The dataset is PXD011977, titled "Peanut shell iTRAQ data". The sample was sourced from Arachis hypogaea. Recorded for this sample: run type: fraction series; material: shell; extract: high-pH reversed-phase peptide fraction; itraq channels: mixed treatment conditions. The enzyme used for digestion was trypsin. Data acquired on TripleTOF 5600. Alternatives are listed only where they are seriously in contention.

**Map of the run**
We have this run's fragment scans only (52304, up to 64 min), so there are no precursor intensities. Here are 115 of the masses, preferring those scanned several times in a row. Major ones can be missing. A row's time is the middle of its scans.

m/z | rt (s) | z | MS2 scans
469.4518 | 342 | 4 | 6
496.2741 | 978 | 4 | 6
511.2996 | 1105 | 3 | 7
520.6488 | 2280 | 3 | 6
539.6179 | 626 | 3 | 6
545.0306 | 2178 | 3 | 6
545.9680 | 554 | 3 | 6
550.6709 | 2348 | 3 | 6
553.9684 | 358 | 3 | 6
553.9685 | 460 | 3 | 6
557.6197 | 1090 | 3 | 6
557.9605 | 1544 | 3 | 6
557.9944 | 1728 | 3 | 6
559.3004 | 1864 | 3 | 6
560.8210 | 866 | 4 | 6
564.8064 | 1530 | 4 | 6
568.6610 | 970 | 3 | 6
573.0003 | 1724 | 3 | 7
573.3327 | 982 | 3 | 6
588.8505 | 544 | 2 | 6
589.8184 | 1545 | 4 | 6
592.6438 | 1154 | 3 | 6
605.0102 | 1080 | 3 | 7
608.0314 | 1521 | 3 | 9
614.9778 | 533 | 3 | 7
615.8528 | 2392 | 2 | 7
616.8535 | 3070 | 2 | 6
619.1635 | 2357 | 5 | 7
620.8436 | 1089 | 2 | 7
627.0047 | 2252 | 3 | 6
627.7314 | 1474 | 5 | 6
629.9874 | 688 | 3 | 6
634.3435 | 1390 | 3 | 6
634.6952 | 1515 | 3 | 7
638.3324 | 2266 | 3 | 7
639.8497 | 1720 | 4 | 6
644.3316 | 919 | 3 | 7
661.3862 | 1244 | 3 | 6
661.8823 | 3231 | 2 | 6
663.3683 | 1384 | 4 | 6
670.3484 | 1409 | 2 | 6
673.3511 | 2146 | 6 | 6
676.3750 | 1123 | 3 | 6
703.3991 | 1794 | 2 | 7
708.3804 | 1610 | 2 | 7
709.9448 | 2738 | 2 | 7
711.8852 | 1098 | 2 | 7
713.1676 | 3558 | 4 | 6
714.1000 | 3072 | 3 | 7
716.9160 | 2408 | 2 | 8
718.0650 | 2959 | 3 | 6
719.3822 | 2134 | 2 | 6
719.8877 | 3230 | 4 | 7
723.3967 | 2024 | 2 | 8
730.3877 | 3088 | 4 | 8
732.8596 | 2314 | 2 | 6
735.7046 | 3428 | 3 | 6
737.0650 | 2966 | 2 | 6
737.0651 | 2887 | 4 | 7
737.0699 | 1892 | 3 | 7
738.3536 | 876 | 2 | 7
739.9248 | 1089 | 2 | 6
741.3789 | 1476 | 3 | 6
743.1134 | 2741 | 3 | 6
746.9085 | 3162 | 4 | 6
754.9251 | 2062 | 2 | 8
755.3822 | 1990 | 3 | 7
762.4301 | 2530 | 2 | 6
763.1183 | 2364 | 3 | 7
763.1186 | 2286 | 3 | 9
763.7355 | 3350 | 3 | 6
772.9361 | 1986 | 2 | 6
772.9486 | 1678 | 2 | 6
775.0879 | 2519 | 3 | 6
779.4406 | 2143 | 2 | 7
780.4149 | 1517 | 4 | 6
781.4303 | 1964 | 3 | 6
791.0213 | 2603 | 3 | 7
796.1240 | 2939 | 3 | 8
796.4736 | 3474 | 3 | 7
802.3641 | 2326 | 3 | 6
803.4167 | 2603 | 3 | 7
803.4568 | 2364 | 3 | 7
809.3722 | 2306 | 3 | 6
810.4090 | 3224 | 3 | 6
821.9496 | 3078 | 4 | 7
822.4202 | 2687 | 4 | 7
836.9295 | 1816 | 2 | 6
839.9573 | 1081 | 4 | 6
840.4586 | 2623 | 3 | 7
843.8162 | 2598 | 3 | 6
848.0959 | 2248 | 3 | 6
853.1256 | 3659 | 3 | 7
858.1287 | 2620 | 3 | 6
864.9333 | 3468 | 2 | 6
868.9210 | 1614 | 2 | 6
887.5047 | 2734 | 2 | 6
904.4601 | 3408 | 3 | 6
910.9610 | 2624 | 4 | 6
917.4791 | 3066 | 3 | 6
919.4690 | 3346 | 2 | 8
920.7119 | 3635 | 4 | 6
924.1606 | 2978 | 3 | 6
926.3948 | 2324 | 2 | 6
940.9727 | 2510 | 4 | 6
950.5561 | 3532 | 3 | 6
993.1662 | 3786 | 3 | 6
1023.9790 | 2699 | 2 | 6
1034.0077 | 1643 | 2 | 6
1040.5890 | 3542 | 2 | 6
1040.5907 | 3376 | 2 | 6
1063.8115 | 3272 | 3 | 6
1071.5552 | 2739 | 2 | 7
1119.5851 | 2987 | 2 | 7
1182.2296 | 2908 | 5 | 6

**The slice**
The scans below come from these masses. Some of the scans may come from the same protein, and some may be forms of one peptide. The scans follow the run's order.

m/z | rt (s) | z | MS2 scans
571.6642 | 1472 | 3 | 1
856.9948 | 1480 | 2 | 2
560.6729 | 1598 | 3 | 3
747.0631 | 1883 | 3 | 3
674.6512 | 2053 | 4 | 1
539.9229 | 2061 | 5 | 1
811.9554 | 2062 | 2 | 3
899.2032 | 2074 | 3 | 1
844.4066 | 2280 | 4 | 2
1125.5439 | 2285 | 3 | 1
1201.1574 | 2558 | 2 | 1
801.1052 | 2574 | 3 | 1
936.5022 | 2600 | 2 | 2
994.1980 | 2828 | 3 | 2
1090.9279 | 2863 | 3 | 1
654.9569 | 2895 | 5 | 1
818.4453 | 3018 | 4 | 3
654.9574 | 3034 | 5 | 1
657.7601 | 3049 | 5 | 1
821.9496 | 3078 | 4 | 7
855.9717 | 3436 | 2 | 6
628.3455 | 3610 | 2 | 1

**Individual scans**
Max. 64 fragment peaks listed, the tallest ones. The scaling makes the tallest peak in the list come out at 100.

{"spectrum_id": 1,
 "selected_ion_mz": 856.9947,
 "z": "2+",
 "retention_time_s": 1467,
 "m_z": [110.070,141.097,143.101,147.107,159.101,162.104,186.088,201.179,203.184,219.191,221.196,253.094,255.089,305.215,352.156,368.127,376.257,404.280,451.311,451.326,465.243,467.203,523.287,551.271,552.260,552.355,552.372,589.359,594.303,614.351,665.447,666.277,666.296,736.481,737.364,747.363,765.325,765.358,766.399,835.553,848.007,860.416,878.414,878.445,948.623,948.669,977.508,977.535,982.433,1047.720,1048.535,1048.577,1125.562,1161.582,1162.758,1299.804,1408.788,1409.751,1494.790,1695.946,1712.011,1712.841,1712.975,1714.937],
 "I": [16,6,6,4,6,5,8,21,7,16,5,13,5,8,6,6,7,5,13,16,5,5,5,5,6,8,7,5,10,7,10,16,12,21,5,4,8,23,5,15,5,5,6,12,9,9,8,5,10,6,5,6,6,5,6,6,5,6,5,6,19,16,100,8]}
Labelled peaks:
| m/z | ion |
|---|---|
| 451.31 | y1 |
| 552.37 | y2 |
| 665.45 | y3 |
| 736.48 | y4 |
| 835.55 | y5 |
| 948.62 | y6 |
| 1047.72 | y7 |
| 1299.80 | y9 |
| 186.09 | b2 |
| 666.28 | b6 |
| 765.36 | b7 |
| 878.45 | b8 |
| 977.51 | b9 |
| 1048.54 | b10 |
| 860.42 | b8-H2O |
| 848.01 | p-H2O(2+) |
| 1712.98 | p |
| 465.24 | internal-HDVI |
| 110.07 | imm(H) |
| 305.22 | whole tag |
Best hit: ANLDHDVIVALTK[iTRAQ8plex]
P(correct): 0.99
Alternatives: nothing close

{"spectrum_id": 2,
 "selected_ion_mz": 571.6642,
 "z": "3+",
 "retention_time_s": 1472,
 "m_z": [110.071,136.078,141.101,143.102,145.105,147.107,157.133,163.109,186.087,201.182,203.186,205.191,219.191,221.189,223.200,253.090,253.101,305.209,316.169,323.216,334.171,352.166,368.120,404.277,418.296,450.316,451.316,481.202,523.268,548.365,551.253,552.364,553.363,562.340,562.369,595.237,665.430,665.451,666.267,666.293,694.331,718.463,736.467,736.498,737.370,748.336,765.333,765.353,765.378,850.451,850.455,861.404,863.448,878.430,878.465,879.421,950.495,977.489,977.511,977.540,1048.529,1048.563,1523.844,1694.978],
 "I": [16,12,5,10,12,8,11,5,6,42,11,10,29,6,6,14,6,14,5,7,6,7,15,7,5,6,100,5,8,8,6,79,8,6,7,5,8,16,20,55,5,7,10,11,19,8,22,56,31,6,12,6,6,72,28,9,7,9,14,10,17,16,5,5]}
The same neutral mass as scan 1, in a different charge state and at about the same time. Recurring here: that scan's b7, b8, b9, b10, y1, y2, y3 and y4.
Labelled peaks:
| m/z | ion |
|---|---|
| 451.32 | y1 |
| 552.36 | y2 |
| 665.45 | y3 |
| 736.50 | y4 |
| 186.09 | b2 |
| 551.25 | b5 |
| 666.29 | b6 |
| 765.35 | b7 |
| 878.43 | b8 |
| 977.51 | b9 |
| 1048.53 | b10 |
| 718.46 | y4-H2O |
| 748.34 | b7-NH3 |
| 861.40 | b8-NH3 |
| 368.12 | internal-DHD |
| 481.20 | internal-LDHD |
| 110.07 | imm(H) |
| 553.36 | y2 13C |
Best hit: ANLDHDVIVALTK[iTRAQ8plex]
P(correct): 0.99
Alternatives: nothing close

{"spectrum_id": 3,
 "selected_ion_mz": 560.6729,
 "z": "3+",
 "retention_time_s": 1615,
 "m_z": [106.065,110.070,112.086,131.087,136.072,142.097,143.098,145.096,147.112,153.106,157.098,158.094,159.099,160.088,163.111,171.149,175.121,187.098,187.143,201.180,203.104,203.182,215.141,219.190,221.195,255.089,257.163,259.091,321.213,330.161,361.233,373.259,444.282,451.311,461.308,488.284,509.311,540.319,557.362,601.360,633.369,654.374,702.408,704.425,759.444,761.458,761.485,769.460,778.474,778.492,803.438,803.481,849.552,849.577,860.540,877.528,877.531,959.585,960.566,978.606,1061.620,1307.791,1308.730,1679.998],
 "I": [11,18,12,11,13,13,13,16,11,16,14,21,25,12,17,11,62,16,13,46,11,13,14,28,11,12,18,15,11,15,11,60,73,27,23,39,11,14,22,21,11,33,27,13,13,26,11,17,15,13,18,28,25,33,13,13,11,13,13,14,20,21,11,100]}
Labelled peaks:
| m/z | ion |
|---|---|
| 175.12 | y1 |
| 373.26 | y3 |
| 488.28 | y4 |
| 601.36 | y5 |
| 702.41 | y6 |
| 461.31 | b1 |
| 361.23 | b3(2+) |
| 778.49 | b4 |
| 877.53 | b5 |
| 978.61 | b6 |
| 540.32 | b7(2+) |
| 654.37 | b9(2+) |
| 158.09 | y1-NH3 |
| 257.16 | y2-NH3 |
| 557.36 | b2-NH3 |
| 704.43 | b3-NH3 |
| 761.46 | b4-NH3 |
| 860.54 | b5-NH3 |
| 960.57 | b6-H2O |
| 1061.62 | b7-H2O |
| 849.55 | a5 |
| 1680.00 | p |
| 330.16 | internal-TLD |
| 112.09 | imm(R-NH3) |
Best hit: [iTRAQ8plex]-RLFGVTTLDVVR
P(correct): 0.99
Alternatives: nothing close

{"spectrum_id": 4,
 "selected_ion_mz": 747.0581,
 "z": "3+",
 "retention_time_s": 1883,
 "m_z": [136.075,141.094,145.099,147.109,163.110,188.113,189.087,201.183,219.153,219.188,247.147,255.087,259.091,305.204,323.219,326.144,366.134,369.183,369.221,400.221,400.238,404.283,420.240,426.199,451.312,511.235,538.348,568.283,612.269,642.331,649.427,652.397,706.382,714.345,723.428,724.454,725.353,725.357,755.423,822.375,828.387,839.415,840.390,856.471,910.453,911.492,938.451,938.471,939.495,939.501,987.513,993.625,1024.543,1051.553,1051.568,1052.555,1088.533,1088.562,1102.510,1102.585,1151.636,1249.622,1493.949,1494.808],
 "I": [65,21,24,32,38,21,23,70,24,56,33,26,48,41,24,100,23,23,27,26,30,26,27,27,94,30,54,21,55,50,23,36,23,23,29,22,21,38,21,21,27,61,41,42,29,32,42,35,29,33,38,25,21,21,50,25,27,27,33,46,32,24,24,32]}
Labelled peaks:
| m/z | ion |
|---|---|
| 400.24 | y4 |
| 642.33 | y7 |
| 755.42 | y8 |
| 856.47 | y9 |
| 987.51 | y10 |
| 1102.51 | y11 |
| 1249.62 | y12 |
| 568.28 | y6-NH3 |
| 911.49 | b14-NH3(2+) |
Best hit: [iTRAQ8plex]-ANPRVFFDMTIGGQPAGR selected as M+1
P(correct): 0.60
Alternatives: [iTRAQ8plex]-AN[Deamidated]PRVFFDMTIGGQPAGR (confidence 0.25)
A deamidated peptide is hard to tell from a heavier isotope of the unmodified one.

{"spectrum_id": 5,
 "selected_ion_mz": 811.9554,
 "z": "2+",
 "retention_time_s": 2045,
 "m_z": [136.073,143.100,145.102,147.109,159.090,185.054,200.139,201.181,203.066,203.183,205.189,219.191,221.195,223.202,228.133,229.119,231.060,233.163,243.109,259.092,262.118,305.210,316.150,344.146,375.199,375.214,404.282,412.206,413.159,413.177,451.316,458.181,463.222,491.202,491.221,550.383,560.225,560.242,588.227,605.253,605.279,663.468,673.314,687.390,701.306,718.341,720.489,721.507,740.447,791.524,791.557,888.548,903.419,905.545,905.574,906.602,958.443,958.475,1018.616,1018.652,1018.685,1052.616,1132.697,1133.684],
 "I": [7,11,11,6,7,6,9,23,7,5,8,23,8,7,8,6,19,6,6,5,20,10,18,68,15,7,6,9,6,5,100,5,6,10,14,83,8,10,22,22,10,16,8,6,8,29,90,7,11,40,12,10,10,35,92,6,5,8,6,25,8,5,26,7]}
Labelled peaks:
| m/z | ion |
|---|---|
| 451.32 | y1 |
| 550.38 | y2 |
| 663.47 | y3 |
| 720.49 | y4 |
| 791.52 | y5 |
| 905.57 | y6 |
| 1018.65 | y7 |
| 1132.70 | y8 |
| 231.06 | b2 |
| 344.15 | b3 |
| 605.25 | b5 |
| 718.34 | b6 |
| 903.42 | b8 |
| 888.55 | y6-NH3 |
| 588.23 | b5-NH3 |
| 701.31 | b6-NH3 |
| 203.07 | a2 |
| 316.15 | a3 |
| 200.14 | internal-NI-CO |
| 228.13 | internal-NI |
| 229.12 | internal-DL |
| 243.11 | internal-NAG |
| 262.12 | internal-FN |
| 375.20 | internal-LFN |
| 305.21 | whole tag |
Best hit: DDLFNINAGIVK[iTRAQ8plex]
P(correct): 0.99
Alternatives: nothing close

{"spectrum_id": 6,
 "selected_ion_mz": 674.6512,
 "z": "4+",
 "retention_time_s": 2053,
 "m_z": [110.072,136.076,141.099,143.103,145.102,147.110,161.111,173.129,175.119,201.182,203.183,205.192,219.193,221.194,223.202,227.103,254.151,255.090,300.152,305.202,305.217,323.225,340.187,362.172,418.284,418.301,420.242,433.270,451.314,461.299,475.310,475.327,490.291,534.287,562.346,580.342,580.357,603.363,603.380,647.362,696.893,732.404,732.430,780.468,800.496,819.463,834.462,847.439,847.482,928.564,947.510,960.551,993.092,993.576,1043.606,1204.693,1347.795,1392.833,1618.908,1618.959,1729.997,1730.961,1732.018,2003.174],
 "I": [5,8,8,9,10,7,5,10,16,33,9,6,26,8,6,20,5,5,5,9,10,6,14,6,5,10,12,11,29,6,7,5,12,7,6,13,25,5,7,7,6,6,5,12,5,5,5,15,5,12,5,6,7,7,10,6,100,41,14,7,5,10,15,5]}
Labelled peaks:
| m/z | ion |
|---|---|
| 451.31 | y1 |
| 580.36 | y2 |
| 780.47 | y4 |
| 433.27 | b1 |
| 490.29 | b2 |
| 603.38 | b3 |
| 732.43 | b4 |
| 847.44 | b5 |
| 1392.83 | b7 |
| 1618.91 | b9 |
| 1732.02 | b10 |
| 2003.17 | b13 |
| 562.35 | y2-H2O |
| 993.09 | b13-H2O(2+) |
| 993.58 | b13-NH3(2+) |
| 300.15 | internal-GLE |
| 340.19 | internal-PEL |
Best hit: [iTRAQ8plex]-QGLEN[Deamidated]LK[iTRAQ8plex]PELLASIEK[iTRAQ8plex]
P(correct): 0.99
Alternatives: nothing close

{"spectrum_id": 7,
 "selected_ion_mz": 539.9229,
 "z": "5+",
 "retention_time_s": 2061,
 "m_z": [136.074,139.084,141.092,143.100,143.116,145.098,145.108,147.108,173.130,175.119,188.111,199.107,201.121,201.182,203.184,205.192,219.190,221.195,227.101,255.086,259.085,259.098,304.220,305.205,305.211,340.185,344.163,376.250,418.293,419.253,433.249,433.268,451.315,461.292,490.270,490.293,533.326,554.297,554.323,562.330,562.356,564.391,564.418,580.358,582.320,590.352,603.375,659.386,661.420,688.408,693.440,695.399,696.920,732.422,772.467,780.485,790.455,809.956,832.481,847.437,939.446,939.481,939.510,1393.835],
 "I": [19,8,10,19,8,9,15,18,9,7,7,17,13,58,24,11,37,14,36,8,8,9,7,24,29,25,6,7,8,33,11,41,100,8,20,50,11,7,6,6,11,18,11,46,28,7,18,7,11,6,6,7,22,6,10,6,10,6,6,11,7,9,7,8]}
Same neutral mass as scan 6, in a different charge state and at about the same time. The peaks in common include that scan's b1, b2, b3, b4, b5, y1, y2 and y4.
Labelled peaks:
| m/z | ion |
|---|---|
| 451.32 | y1 |
| 580.36 | y2 |
| 693.44 | y3 |
| 780.49 | y4 |
| 433.27 | b1 |
| 490.29 | b2 |
| 603.38 | b3 |
| 732.42 | b4 |
| 847.44 | b5 |
| 696.92 | b7(2+) |
| 809.96 | b9(2+) |
| 562.36 | y2-H2O |
| 688.41 | b7-NH3(2+) |
| 340.19 | internal-PEL |
| 661.42 | internal-N[Deamidated]LK[iTRAQ8plex] |
| 790.46 | internal-EN[Deamidated]LK[iTRAQ8plex] |
| 305.21 | whole tag |
Best hit: [iTRAQ8plex]-QGLEN[Deamidated]LK[iTRAQ8plex]PELLASIEK[iTRAQ8plex]
P(correct): 0.98
Alternatives: nothing close

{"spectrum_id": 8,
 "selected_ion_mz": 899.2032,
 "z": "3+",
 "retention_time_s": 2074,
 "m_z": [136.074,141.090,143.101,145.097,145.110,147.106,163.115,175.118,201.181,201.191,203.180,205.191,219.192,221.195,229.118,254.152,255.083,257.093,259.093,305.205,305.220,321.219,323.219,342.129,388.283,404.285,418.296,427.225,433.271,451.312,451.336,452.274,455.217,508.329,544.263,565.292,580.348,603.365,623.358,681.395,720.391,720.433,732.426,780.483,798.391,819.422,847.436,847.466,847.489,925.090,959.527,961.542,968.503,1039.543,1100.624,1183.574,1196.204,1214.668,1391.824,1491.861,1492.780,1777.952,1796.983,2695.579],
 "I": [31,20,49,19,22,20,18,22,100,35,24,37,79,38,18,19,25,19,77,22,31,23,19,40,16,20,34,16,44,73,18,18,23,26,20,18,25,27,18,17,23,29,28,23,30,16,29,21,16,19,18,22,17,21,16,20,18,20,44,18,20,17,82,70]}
The same neutral mass and time as scan 6, whose b4, b5, y2 and y4 are here too. So it is probably the same peptide, although on its own this scan gives no match.
Labelled peaks: -
Best hit: none found

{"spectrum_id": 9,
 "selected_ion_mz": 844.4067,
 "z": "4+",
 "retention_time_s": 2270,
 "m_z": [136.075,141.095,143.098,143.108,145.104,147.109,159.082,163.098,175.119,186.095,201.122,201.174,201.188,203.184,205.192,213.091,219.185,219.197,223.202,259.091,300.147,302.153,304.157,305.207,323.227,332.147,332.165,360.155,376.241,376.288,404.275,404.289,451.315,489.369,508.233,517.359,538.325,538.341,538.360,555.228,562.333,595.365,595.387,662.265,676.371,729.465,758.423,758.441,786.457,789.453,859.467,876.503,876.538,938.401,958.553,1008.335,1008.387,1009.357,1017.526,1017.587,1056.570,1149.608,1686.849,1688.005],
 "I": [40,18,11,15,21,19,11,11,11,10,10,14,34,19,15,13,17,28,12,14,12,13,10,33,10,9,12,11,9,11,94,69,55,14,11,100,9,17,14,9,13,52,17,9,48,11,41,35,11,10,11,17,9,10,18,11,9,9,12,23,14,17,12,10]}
Labelled peaks:
| m/z | ion |
|---|---|
| 451.32 | y1 |
| 538.34 | y2 |
| 595.37 | y3 |
| 758.44 | y4 |
| 958.55 | y6 |
| 404.28 | b1 |
| 517.36 | b2 |
| 876.50 | b5 |
| 859.47 | b5-NH3 |
| 376.29 | a1 |
| 489.37 | a2 |
| 136.08 | imm(Y) |
| 305.21 | whole tag |
Best hit: [iTRAQ8plex]-VIPN[Deamidated]FMC[Carbamidomethyl]QGGDFTAGN[Deamidated]GTGGESIYGSK[iTRAQ8plex]
P(correct): 0.70
Alternatives: [iTRAQ8plex]-VIPN[Deamidated]FMC[Carbamidomethyl]QGGDFTAGNGTGGESIYGSK[iTRAQ8plex] selected as M+1 (confidence 0.15); [iTRAQ8plex]-VIPN[Deamidated]FMC[Carbamidomethyl]Q[Deamidated]GGDFTAGNGTGGESIYGSK[iTRAQ8plex] (confidence 0.05)

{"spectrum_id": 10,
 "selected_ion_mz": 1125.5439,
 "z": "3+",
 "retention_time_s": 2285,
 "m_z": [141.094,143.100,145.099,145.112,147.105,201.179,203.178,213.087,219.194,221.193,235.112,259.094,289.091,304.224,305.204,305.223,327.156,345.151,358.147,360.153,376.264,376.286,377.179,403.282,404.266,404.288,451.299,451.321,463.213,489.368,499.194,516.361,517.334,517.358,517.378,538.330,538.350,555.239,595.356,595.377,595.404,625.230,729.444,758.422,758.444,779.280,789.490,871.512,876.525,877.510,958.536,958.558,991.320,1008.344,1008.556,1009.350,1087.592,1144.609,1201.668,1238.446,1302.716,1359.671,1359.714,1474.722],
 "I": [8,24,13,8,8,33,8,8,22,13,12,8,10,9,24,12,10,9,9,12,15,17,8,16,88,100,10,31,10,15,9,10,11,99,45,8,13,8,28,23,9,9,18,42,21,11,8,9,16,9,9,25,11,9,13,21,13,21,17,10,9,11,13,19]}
Labelled peaks:
| m/z | ion |
|---|---|
| 451.32 | y1 |
| 538.35 | y2 |
| 595.38 | y3 |
| 758.44 | y4 |
| 871.51 | y5 |
| 958.56 | y6 |
| 1087.59 | y7 |
| 1144.61 | y8 |
| 1359.71 | y11 |
| 1474.72 | y12 |
| 404.29 | b1 |
| 517.36 | b2 |
| 729.44 | b4 |
| 876.53 | b5 |
| 376.29 | a1 |
| 489.37 | a2 |
Best hit: [iTRAQ8plex]-VIPN[Deamidated]FMC[Carbamidomethyl]QGGDFTAGN[Deamidated]GTGGESIYGSK[iTRAQ8plex]
P(correct): 0.55
Alternatives: [iTRAQ8plex]-VIPN[Deamidated]FMC[Carbamidomethyl]QGGDFTAGNGTGGESIYGSK[iTRAQ8plex] selected as M+1 (confidence 0.40)

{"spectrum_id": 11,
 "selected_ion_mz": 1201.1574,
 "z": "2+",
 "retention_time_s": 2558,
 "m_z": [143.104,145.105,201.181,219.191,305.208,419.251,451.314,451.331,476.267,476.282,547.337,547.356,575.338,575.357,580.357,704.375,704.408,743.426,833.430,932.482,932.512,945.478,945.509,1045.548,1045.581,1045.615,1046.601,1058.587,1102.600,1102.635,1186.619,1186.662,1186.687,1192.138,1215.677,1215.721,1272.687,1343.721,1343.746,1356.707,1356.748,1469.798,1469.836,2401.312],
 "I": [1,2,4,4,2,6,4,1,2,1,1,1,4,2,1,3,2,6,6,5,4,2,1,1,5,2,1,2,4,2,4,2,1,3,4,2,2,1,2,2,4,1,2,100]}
Labelled peaks:
| m/z | ion |
|---|---|
| 451.31 | y1 |
| 580.36 | y2 |
| 743.43 | y3 |
| 945.48 | y5 |
| 1058.59 | y6 |
| 1186.62 | y8 |
| 1356.75 | y10 |
| 1469.80 | y11 |
| 419.25 | b1 |
| 476.28 | b2 |
| 575.34 | b3 |
| 704.38 | b4 |
| 833.43 | b5 |
| 932.51 | b6 |
| 1045.58 | b7 |
| 1102.60 | b8 |
| 1215.68 | b9 |
| 1272.69 | b10 |
| 1343.75 | b11 |
| 547.36 | a3 |
| 1192.14 | p-H2O(2+) |
Best hit: [iTRAQ8plex]-NGVEEVLGLGALSDYEK[iTRAQ8plex]
P(correct): 0.99
Alternatives: nothing close

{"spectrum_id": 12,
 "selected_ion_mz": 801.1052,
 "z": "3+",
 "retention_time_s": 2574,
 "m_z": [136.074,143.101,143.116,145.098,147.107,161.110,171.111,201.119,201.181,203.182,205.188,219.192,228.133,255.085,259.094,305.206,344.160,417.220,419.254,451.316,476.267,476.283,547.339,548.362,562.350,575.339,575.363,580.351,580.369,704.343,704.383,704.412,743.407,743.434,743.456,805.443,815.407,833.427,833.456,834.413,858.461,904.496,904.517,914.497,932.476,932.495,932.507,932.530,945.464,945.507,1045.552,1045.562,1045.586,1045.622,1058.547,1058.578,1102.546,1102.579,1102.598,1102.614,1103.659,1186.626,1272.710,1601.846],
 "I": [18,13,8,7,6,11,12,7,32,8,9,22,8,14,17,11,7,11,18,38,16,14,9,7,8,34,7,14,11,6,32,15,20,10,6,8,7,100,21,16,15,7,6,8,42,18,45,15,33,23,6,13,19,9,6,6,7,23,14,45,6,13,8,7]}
The same neutral mass as scan 11, at another charge and at about the same time. Recurring here: scan 11's b7, b8, b10, y1, y2, y3, y6 and y8.
Labelled peaks:
| m/z | ion |
|---|---|
| 451.32 | y1 |
| 580.37 | y2 |
| 743.43 | y3 |
| 858.46 | y4 |
| 1058.58 | y6 |
| 1186.63 | y8 |
| 419.25 | b1 |
| 476.28 | b2 |
| 575.34 | b3 |
| 704.38 | b4 |
| 833.43 | b5 |
| 932.50 | b6 |
| 1045.59 | b7 |
| 1102.60 | b8 |
| 1272.71 | b10 |
| 562.35 | y2-H2O |
| 815.41 | b5-H2O |
| 914.50 | b6-H2O |
| 228.13 | internal-GLG |
| 136.07 | imm(Y) |
Best hit: [iTRAQ8plex]-NGVEEVLGLGALSDYEK[iTRAQ8plex]
P(correct): 0.99
Alternatives: nothing close

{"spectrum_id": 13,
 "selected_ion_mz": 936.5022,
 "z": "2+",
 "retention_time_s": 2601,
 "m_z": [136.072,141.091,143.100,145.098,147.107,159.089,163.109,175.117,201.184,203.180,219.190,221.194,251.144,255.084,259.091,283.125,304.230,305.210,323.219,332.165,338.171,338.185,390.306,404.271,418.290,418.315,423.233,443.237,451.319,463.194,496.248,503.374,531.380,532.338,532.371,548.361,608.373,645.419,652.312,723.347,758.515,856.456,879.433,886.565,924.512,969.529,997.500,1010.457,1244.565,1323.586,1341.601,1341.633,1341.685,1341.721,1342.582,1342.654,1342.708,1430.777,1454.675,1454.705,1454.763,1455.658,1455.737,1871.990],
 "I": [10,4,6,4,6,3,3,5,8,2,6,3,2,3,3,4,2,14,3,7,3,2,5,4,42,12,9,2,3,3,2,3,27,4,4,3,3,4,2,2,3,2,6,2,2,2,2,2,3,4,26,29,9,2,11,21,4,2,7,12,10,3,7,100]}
Labelled peaks:
| m/z | ion |
|---|---|
| 175.12 | y1 |
| 423.23 | y3 |
| 652.31 | y6 |
| 879.43 | y8 |
| 1010.46 | y9 |
| 1244.57 | y11 |
| 1341.63 | y12 |
| 1454.71 | y13 |
| 418.29 | b1 |
| 531.38 | b2 |
| 390.31 | a1 |
| 1871.99 | p |
| 305.21 | whole tag |
Best hit: [iTRAQ8plex]-IIPSFMVQGGDFTR
P(correct): 0.99
Alternatives: nothing close

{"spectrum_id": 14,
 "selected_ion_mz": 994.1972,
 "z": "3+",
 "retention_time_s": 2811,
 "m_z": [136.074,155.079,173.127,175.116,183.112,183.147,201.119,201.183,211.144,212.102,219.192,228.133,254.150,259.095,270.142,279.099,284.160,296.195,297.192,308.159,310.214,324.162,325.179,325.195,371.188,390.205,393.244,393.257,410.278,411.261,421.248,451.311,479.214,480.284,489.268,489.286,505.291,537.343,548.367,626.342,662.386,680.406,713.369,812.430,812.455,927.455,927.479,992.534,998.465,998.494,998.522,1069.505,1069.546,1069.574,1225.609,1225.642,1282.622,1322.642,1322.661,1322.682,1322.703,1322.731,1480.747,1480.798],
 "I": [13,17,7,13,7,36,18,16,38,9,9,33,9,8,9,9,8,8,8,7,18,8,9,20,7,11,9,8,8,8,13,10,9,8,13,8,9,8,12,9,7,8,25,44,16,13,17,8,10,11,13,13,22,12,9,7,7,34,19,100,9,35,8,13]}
Labelled peaks:
| m/z | ion |
|---|---|
| 175.12 | y1 |
| 390.21 | y3 |
| 489.29 | y4 |
| 626.34 | y5 |
| 713.37 | y6 |
| 812.43 | y7 |
| 927.46 | y8 |
| 998.49 | y9 |
| 1069.55 | y10 |
| 1225.64 | y12 |
| 1322.68 | y13 |
| 1480.75 | y15 |
| 228.13 | b2 |
| 537.34 | b5 |
| 308.16 | b3-NH3 |
| 421.25 | b4-NH3 |
| 297.19 | a3 |
| 254.15 | internal-PGV |
| 310.21 | internal-PLV |
| 411.26 | internal-PLVT |
| 479.21 | internal-SLYD |
| 136.07 | imm(Y) |
Best hit: LNPLVTSLSLYDIAGTPGVAADVSHVNTR
P(correct): 0.99
Alternatives: nothing close

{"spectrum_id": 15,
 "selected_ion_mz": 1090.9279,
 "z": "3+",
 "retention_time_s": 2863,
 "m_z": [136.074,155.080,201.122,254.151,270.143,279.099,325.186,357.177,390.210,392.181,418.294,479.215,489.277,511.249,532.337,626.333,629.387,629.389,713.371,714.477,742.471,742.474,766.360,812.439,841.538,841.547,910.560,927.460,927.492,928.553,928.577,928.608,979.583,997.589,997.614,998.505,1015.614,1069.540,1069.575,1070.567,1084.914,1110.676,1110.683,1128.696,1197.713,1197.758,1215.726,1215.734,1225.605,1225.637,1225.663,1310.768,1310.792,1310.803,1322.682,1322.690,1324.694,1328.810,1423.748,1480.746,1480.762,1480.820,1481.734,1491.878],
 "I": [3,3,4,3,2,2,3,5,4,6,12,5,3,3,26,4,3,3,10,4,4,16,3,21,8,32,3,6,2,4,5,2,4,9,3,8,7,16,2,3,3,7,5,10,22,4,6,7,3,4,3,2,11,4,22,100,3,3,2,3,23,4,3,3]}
Labelled peaks:
| m/z | ion |
|---|---|
| 390.21 | y3 |
| 489.28 | y4 |
| 626.33 | y5 |
| 713.37 | y6 |
| 812.44 | y7 |
| 927.46 | y8 |
| 998.51 | y9 |
| 1069.54 | y10 |
| 1225.64 | y12 |
| 1322.68 | y13 |
| 1423.75 | y14 |
| 1480.75 | y15 |
| 418.29 | b1 |
| 532.34 | b2 |
| 629.39 | b3 |
| 742.47 | b4 |
| 841.55 | b5 |
| 928.58 | b6 |
| 1015.61 | b7 |
| 1128.70 | b8 |
| 1215.73 | b9 |
| 1328.81 | b10 |
| 1491.88 | b11 |
| 910.56 | b6-H2O |
| 997.59 | b7-H2O |
| 1110.68 | b8-H2O |
| 1197.71 | b9-H2O |
| 1310.80 | b10-H2O |
| 714.48 | a4 |
| 1084.91 | p-H2O(3+) |
| 155.08 | internal-PG |
| 201.12 | internal-SL |
| 254.15 | internal-PGV |
| 279.10 | internal-YD |
| 325.19 | internal-NPL |
| 357.18 | internal-DIAG |
| 392.18 | internal-LYD |
| 479.22 | internal-SLYD |
| 511.25 | internal-PGVAAD |
| 136.07 | imm(Y) |
Best hit: [iTRAQ8plex]-LNPLVSSLSLYDIAGTPGVAADVSHVNTR
P(correct): 0.99
Alternatives: nothing close

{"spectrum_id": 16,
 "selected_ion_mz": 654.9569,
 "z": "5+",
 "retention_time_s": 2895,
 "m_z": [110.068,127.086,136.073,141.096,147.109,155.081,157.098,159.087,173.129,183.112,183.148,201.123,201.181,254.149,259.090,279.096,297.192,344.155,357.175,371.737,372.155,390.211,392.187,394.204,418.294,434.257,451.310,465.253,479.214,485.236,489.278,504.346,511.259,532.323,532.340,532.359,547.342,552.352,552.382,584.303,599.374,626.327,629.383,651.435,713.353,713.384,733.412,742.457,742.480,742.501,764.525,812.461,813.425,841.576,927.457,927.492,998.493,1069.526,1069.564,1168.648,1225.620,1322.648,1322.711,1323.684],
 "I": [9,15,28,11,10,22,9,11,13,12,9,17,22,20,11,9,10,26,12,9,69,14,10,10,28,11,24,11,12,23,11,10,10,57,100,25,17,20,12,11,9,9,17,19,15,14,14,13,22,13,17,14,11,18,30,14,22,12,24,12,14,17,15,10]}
The same neutral mass as scan 15, in a different charge state. Shared peaks include that scan's b4, y3, y4, y5, y8, y9, y10 and y12.
Labelled peaks:
| m/z | ion |
|---|---|
| 390.21 | y3 |
| 489.28 | y4 |
| 626.33 | y5 |
| 713.35 | y6 |
| 927.46 | y8 |
| 998.49 | y9 |
| 1069.53 | y10 |
| 357.18 | y10(3+) |
| 1225.62 | y12 |
| 1322.65 | y13 |
| 418.29 | b1 |
| 532.34 | b2 |
| 629.38 | b3 |
| 742.48 | b4 |
| 504.35 | a2 |
| 254.15 | internal-PGV |
| 479.21 | internal-SLYD |
| 110.07 | imm(H) |
| 136.07 | imm(Y) |
Best hit: [iTRAQ8plex]-LNPLVSSLSLYDIAGTPGVAADVSHVNTR
P(correct): 0.90
Alternatives: nothing close

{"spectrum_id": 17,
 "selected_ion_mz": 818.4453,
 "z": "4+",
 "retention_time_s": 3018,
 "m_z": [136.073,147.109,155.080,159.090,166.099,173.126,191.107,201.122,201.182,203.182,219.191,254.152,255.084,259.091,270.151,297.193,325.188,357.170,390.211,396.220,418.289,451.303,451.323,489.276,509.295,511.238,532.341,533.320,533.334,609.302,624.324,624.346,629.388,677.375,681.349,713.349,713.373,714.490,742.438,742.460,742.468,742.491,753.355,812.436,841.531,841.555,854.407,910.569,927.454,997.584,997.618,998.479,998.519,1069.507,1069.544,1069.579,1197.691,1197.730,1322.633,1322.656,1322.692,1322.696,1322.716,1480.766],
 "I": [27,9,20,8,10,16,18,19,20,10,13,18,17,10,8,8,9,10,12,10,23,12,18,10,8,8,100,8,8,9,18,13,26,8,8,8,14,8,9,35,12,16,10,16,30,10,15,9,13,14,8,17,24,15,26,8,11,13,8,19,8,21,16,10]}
The same neutral mass as scan 16, in a different charge state, but 2 min later. The peaks in common include that scan's b1, b2, b3, b4, y3, y4, y8 and y10.
Labelled peaks:
| m/z | ion |
|---|---|
| 390.21 | y3 |
| 489.28 | y4 |
| 713.37 | y6 |
| 812.44 | y7 |
| 927.45 | y8 |
| 998.52 | y9 |
| 1069.54 | y10 |
| 1322.69 | y13 |
| 1480.77 | y15 |
| 418.29 | b1 |
| 532.34 | b2 |
| 629.39 | b3 |
| 742.47 | b4 |
| 841.56 | b5 |
| 609.30 | y5-NH3 |
| 910.57 | b6-H2O |
| 997.58 | b7-H2O |
| 1197.73 | b9-H2O |
| 254.15 | internal-PGV |
| 325.19 | internal-NPL |
| 136.07 | imm(Y) |
Best hit: [iTRAQ8plex]-LNPLVSSLSLYDIAGTPGVAADVSHVNTR
P(correct): 0.99
Alternatives: nothing close

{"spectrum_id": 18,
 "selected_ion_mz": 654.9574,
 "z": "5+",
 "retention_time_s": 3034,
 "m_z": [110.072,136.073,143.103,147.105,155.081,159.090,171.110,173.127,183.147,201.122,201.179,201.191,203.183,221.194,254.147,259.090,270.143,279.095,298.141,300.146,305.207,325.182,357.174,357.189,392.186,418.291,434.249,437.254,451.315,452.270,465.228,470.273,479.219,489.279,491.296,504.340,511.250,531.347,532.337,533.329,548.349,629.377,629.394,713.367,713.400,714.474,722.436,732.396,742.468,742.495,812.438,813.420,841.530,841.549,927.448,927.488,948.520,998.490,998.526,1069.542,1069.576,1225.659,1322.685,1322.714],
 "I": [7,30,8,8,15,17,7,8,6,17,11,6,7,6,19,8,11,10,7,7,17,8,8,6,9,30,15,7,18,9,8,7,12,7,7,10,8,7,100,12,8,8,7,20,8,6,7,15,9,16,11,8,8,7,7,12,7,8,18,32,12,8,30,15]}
Same neutral mass as scan 17, at another charge and at about the same time. Shared peaks include scan 17's b4, b5, y4, y6, y7, y8, y10 and y13.
Labelled peaks:
| m/z | ion |
|---|---|
| 489.28 | y4 |
| 713.37 | y6 |
| 357.19 | y6(2+) |
| 812.44 | y7 |
| 927.45 | y8 |
| 998.49 | y9 |
| 1069.54 | y10 |
| 1322.69 | y13 |
| 418.29 | b1 |
| 532.34 | b2 |
| 629.39 | b3 |
| 742.47 | b4 |
| 841.55 | b5 |
| 504.34 | a2 |
| 511.25 | internal-PGVAAD |
| 110.07 | imm(H) |
| 136.07 | imm(Y) |
Best hit: [iTRAQ8plex]-LNPLVSSLSLYDIAGTPGVAADVSHVNTR
P(correct): 0.90
Alternatives: nothing close

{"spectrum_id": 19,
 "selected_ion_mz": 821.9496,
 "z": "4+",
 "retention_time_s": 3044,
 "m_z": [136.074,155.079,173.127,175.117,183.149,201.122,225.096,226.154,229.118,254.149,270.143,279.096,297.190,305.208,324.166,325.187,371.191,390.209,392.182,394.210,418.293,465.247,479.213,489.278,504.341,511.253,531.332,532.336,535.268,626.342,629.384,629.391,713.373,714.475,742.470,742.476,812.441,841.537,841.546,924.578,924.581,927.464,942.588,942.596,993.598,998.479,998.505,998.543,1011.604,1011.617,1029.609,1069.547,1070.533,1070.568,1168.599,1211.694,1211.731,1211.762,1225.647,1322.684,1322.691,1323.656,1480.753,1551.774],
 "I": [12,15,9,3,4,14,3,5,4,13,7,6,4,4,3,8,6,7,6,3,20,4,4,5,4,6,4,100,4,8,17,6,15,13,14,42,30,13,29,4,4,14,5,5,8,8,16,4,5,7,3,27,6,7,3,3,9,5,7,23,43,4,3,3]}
Relative to scan 14, this peptide measures about 304.20 Da heavier. Recurring here: scan 14's y6, y7, y8, y9, y10, y12, y13 and y15. Moved by the same mass: scan 14's b2 to 532.34, b5 to 841.55.
Labelled peaks:
| m/z | ion |
|---|---|
| 175.12 | y1 |
| 390.21 | y3 |
| 489.28 | y4 |
| 626.34 | y5 |
| 713.37 | y6 |
| 812.44 | y7 |
| 927.46 | y8 |
| 998.51 | y9 |
| 1069.55 | y10 |
| 535.27 | y10(2+) |
| 1168.60 | y11 |
| 1225.65 | y12 |
| 1322.68 | y13 |
| 1480.75 | y15 |
| 1551.77 | y16 |
| 418.29 | b1 |
| 532.34 | b2 |
| 629.39 | b3 |
| 742.48 | b4 |
| 841.55 | b5 |
| 942.60 | b6 |
| 1029.61 | b7 |
| 924.58 | b6-H2O |
| 1011.62 | b7-H2O |
| 1211.73 | b9-H2O |
| 504.34 | a2 |
| 173.13 | internal-VT-CO |
| 201.12 | internal-VT |
| 229.12 | internal-DI |
| 254.15 | internal-PGV |
| 279.10 | internal-YD |
| 324.17 | internal-VSH |
| 325.19 | internal-NPL |
| 392.18 | internal-LYD |
| 479.21 | internal-SLYD |
| 511.25 | internal-PGVAAD |
| 136.07 | imm(Y) |
Best hit: [iTRAQ8plex]-LNPLVTSLSLYDIAGTPGVAADVSHVNTR
P(correct): 0.99
Alternatives: nothing close

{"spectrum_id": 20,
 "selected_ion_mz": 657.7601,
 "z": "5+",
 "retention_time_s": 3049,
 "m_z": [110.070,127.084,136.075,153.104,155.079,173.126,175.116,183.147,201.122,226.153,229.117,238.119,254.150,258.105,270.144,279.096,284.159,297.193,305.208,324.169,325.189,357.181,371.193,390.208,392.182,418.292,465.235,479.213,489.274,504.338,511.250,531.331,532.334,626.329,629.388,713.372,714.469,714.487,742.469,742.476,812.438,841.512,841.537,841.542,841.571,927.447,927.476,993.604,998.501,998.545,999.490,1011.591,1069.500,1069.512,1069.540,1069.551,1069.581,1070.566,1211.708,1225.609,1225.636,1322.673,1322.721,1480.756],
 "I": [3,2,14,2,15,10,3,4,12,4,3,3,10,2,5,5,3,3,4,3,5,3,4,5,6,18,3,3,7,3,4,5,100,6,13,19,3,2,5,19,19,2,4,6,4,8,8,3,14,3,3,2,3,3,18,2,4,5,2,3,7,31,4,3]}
The same neutral mass as scan 19, at another charge and at about the same time. Recurring here: that scan's y6, y7, y8, y9, y10, y12, y13 and y15.
Labelled peaks:
| m/z | ion |
|---|---|
| 175.12 | y1 |
| 390.21 | y3 |
| 489.27 | y4 |
| 626.33 | y5 |
| 713.37 | y6 |
| 357.18 | y6(2+) |
| 812.44 | y7 |
| 927.48 | y8 |
| 998.50 | y9 |
| 1069.54 | y10 |
| 1225.64 | y12 |
| 1322.67 | y13 |
| 1480.76 | y15 |
| 418.29 | b1 |
| 532.33 | b2 |
| 629.39 | b3 |
| 742.48 | b4 |
| 841.54 | b5 |
| 1211.71 | b9-H2O |
| 504.34 | a2 |
| 155.08 | internal-PG |
| 173.13 | internal-VT-CO |
| 201.12 | internal-VT |
| 229.12 | internal-DI |
| 254.15 | internal-PGV |
| 258.11 | internal-AAD |
| 279.10 | internal-YD |
| 325.19 | internal-NPL |
| 392.18 | internal-LYD |
| 479.21 | internal-SLYD |
| 511.25 | internal-PGVAAD |
| 110.07 | imm(H) |
| 136.08 | imm(Y) |
Best hit: [iTRAQ8plex]-LNPLVTSLSLYDIAGTPGVAADVSHVNTR
P(correct): 0.99
Alternatives: nothing close

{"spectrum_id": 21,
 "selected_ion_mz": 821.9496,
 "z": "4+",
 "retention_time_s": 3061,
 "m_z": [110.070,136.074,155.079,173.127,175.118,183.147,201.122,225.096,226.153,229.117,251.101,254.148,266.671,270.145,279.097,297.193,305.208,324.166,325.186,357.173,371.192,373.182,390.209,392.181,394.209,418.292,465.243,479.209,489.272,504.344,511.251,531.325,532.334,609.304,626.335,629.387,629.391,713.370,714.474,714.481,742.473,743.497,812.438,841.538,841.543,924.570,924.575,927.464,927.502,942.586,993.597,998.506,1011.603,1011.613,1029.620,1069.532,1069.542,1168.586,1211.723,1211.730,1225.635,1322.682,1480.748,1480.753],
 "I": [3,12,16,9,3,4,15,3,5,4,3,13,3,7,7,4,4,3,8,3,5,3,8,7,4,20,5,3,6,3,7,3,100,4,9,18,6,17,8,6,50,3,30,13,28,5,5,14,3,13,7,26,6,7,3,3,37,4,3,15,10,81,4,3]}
Same precursor as scan 19 and at about the same time. Shared peaks include scan 19's y7, y8, y9, y10, y11, y12, y13 and y15.
Labelled peaks:
| m/z | ion |
|---|---|
| 175.12 | y1 |
| 390.21 | y3 |
| 489.27 | y4 |
| 626.34 | y5 |
| 713.37 | y6 |
| 812.44 | y7 |
| 927.46 | y8 |
| 998.51 | y9 |
| 1069.54 | y10 |
| 1168.59 | y11 |
| 1225.64 | y12 |
| 1322.68 | y13 |
| 1480.75 | y15 |
| 418.29 | b1 |
| 532.33 | b2 |
| 629.39 | b3 |
| 742.47 | b4 |
| 841.54 | b5 |
| 942.59 | b6 |
| 1029.62 | b7 |
| 373.18 | y3-NH3 |
| 609.30 | y5-NH3 |
| 924.58 | b6-H2O |
| 1011.61 | b7-H2O |
| 1211.73 | b9-H2O |
| 504.34 | a2 |
| 714.48 | a4 |
| 155.08 | internal-PG |
| 173.13 | internal-VT-CO |
| 201.12 | internal-VT |
| 225.10 | internal-SH |
| 229.12 | internal-DI |
| 251.10 | internal-YD-CO |
| 254.15 | internal-PGV |
| 279.10 | internal-YD |
| 324.17 | internal-VSH |
| 325.19 | internal-NPL |
| 357.17 | internal-DIAG |
| 392.18 | internal-LYD |
| 479.21 | internal-SLYD |
| 511.25 | internal-PGVAAD |
| 110.07 | imm(H) |
| 136.07 | imm(Y) |
Best hit: [iTRAQ8plex]-LNPLVTSLSLYDIAGTPGVAADVSHVNTR
P(correct): 0.99
Alternatives: nothing close

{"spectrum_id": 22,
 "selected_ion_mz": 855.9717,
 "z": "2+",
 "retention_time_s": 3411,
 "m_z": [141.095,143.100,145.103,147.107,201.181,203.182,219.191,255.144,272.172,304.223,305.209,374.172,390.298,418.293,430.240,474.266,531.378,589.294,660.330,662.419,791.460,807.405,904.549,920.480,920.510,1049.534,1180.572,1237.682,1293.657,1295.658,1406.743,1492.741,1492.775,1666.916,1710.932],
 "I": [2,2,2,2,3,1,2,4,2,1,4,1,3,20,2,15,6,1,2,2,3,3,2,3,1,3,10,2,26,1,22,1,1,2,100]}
Labelled peaks:
| m/z | ion |
|---|---|
| 272.17 | y2 |
| 474.27 | y4 |
| 589.29 | y5 |
| 660.33 | y6 |
| 807.41 | y7 |
| 920.48 | y8 |
| 1049.53 | y9 |
| 1180.57 | y10 |
| 1293.66 | y11 |
| 418.29 | b1 |
| 531.38 | b2 |
| 662.42 | b3 |
| 791.46 | b4 |
| 904.55 | b5 |
| 1237.68 | b8 |
| 255.14 | y2-NH3 |
| 390.30 | a1 |
| 1710.93 | p |
| 374.17 | internal-IME |
Best hit: [iTRAQ8plex]-IIMELFADTTPR
P(correct): 0.99
Alternatives: nothing close

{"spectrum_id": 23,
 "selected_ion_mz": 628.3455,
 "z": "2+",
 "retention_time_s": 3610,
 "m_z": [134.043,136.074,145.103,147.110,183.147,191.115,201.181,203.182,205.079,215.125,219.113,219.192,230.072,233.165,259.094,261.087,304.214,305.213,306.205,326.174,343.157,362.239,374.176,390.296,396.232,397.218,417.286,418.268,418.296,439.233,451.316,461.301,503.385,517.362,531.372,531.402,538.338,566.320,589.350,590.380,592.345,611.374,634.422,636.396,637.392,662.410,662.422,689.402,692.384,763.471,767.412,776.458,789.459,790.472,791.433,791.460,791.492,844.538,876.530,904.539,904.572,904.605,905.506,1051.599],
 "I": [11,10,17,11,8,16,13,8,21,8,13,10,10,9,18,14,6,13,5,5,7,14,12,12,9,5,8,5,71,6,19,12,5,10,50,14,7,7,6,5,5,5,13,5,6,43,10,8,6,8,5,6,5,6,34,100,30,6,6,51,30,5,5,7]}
Compared with scan 22, this peptide measures about 455.25 Da lighter. Shared peaks include that scan's b1, b2, b3, b4 and b5. Shifted by that mass: scan 22's y5 to 134.04 (y1 here), y6 to 205.08 (y2 here).
Labelled peaks:
| m/z | ion |
|---|---|
| 134.04 | y1 |
| 205.08 | y2 |
| 418.30 | b1 |
| 531.37 | b2 |
| 662.42 | b3 |
| 791.46 | b4 |
| 904.54 | b5 |
| 1051.60 | b6 |
| 390.30 | a1 |
| 503.39 | a2 |
| 634.42 | a3 |
Best hit: [iTRAQ8plex]-IIMELFAD
P(correct): 0.99
Alternatives: nothing close

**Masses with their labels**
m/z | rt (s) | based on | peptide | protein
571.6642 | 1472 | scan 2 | ANLDHDVIVALTK[iTRAQ8plex] | Malate dehydrogenase (A0A445A3S6)
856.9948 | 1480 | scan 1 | ANLDHDVIVALTK[iTRAQ8plex] | Malate dehydrogenase (A0A445A3S6)
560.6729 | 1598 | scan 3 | [iTRAQ8plex]-RLFGVTTLDVVR | Malate dehydrogenase (A0A445A3S6)
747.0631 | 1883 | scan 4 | [iTRAQ8plex]-ANPRVFFDMTIGGQPAGR selected as M+1 (uncertain) | Peptidyl-prolyl cis-trans isomerase (A0A444XS96)
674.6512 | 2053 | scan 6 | [iTRAQ8plex]-QGLEN[Deamidated]LK[iTRAQ8plex]PELLASIEK[iTRAQ8plex] | Malate dehydrogenase (A0A445A3S6)
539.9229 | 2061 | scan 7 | [iTRAQ8plex]-QGLEN[Deamidated]LK[iTRAQ8plex]PELLASIEK[iTRAQ8plex] | Malate dehydrogenase (A0A445A3S6)
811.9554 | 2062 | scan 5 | DDLFNINAGIVK[iTRAQ8plex] | Malate dehydrogenase (A0A445A3S6)
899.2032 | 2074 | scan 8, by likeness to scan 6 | [iTRAQ8plex]-QGLEN[Deamidated]LK[iTRAQ8plex]PELLASIEK[iTRAQ8plex] | Malate dehydrogenase (A0A445A3S6)
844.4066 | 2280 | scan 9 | [iTRAQ8plex]-VIPN[Deamidated]FMC[Carbamidomethyl]QGGDFTAGN[Deamidated]GTGGESIYGSK[iTRAQ8plex] (modification uncertain) | Peptidyl-prolyl cis-trans isomerase (A0A444XS96)
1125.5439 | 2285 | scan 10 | [iTRAQ8plex]-VIPN[Deamidated]FMC[Carbamidomethyl]QGGDFTAGN[Deamidated]GTGGESIYGSK[iTRAQ8plex] (modification uncertain) | Peptidyl-prolyl cis-trans isomerase (A0A444XS96)
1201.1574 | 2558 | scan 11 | [iTRAQ8plex]-NGVEEVLGLGALSDYEK[iTRAQ8plex] | Malate dehydrogenase (A0A445A3S6)
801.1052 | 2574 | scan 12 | [iTRAQ8plex]-NGVEEVLGLGALSDYEK[iTRAQ8plex] | Malate dehydrogenase (A0A445A3S6)
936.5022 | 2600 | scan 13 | [iTRAQ8plex]-IIPSFMVQGGDFTR | a variant or close relative of Peptidyl-prolyl cis-trans isomerase (A0A444XS96)
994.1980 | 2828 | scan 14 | LNPLVTSLSLYDIAGTPGVAADVSHVNTR | Malate dehydrogenase (A0A445A3S6)
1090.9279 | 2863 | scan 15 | [iTRAQ8plex]-LNPLVSSLSLYDIAGTPGVAADVSHVNTR | a variant or close relative of Malate dehydrogenase (A0A445A3S6)
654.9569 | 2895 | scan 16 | [iTRAQ8plex]-LNPLVSSLSLYDIAGTPGVAADVSHVNTR | a variant or close relative of Malate dehydrogenase (A0A445A3S6)
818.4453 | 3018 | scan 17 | [iTRAQ8plex]-LNPLVSSLSLYDIAGTPGVAADVSHVNTR | a variant or close relative of Malate dehydrogenase (A0A445A3S6)
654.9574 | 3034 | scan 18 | [iTRAQ8plex]-LNPLVSSLSLYDIAGTPGVAADVSHVNTR | a variant or close relative of Malate dehydrogenase (A0A445A3S6)
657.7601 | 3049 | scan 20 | [iTRAQ8plex]-LNPLVTSLSLYDIAGTPGVAADVSHVNTR | Malate dehydrogenase (A0A445A3S6)
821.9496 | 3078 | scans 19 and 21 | [iTRAQ8plex]-LNPLVTSLSLYDIAGTPGVAADVSHVNTR | Malate dehydrogenase (A0A445A3S6)
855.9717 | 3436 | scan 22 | [iTRAQ8plex]-IIMELFADTTPR | Peptidyl-prolyl cis-trans isomerase (A0A444XS96)
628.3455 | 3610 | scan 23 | [iTRAQ8plex]-IIMELFAD | Peptidyl-prolyl cis-trans isomerase (A0A444XS96)

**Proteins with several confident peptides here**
- Scans 1, 2, 3, 5, 6, 7, 11, 12, 14, 15, 16, 17, 18, 19, 20 and 21: 7 peptides of Malate dehydrogenase (Ahy_B03g066347, A0A445A3S6) or of its close relatives.
- Scans 4, 9, 10, 13, 22 and 23: 5 peptides of Peptidyl-prolyl cis-trans isomerase (Ahy_B09g098848, A0A444XS96) or of its close relatives.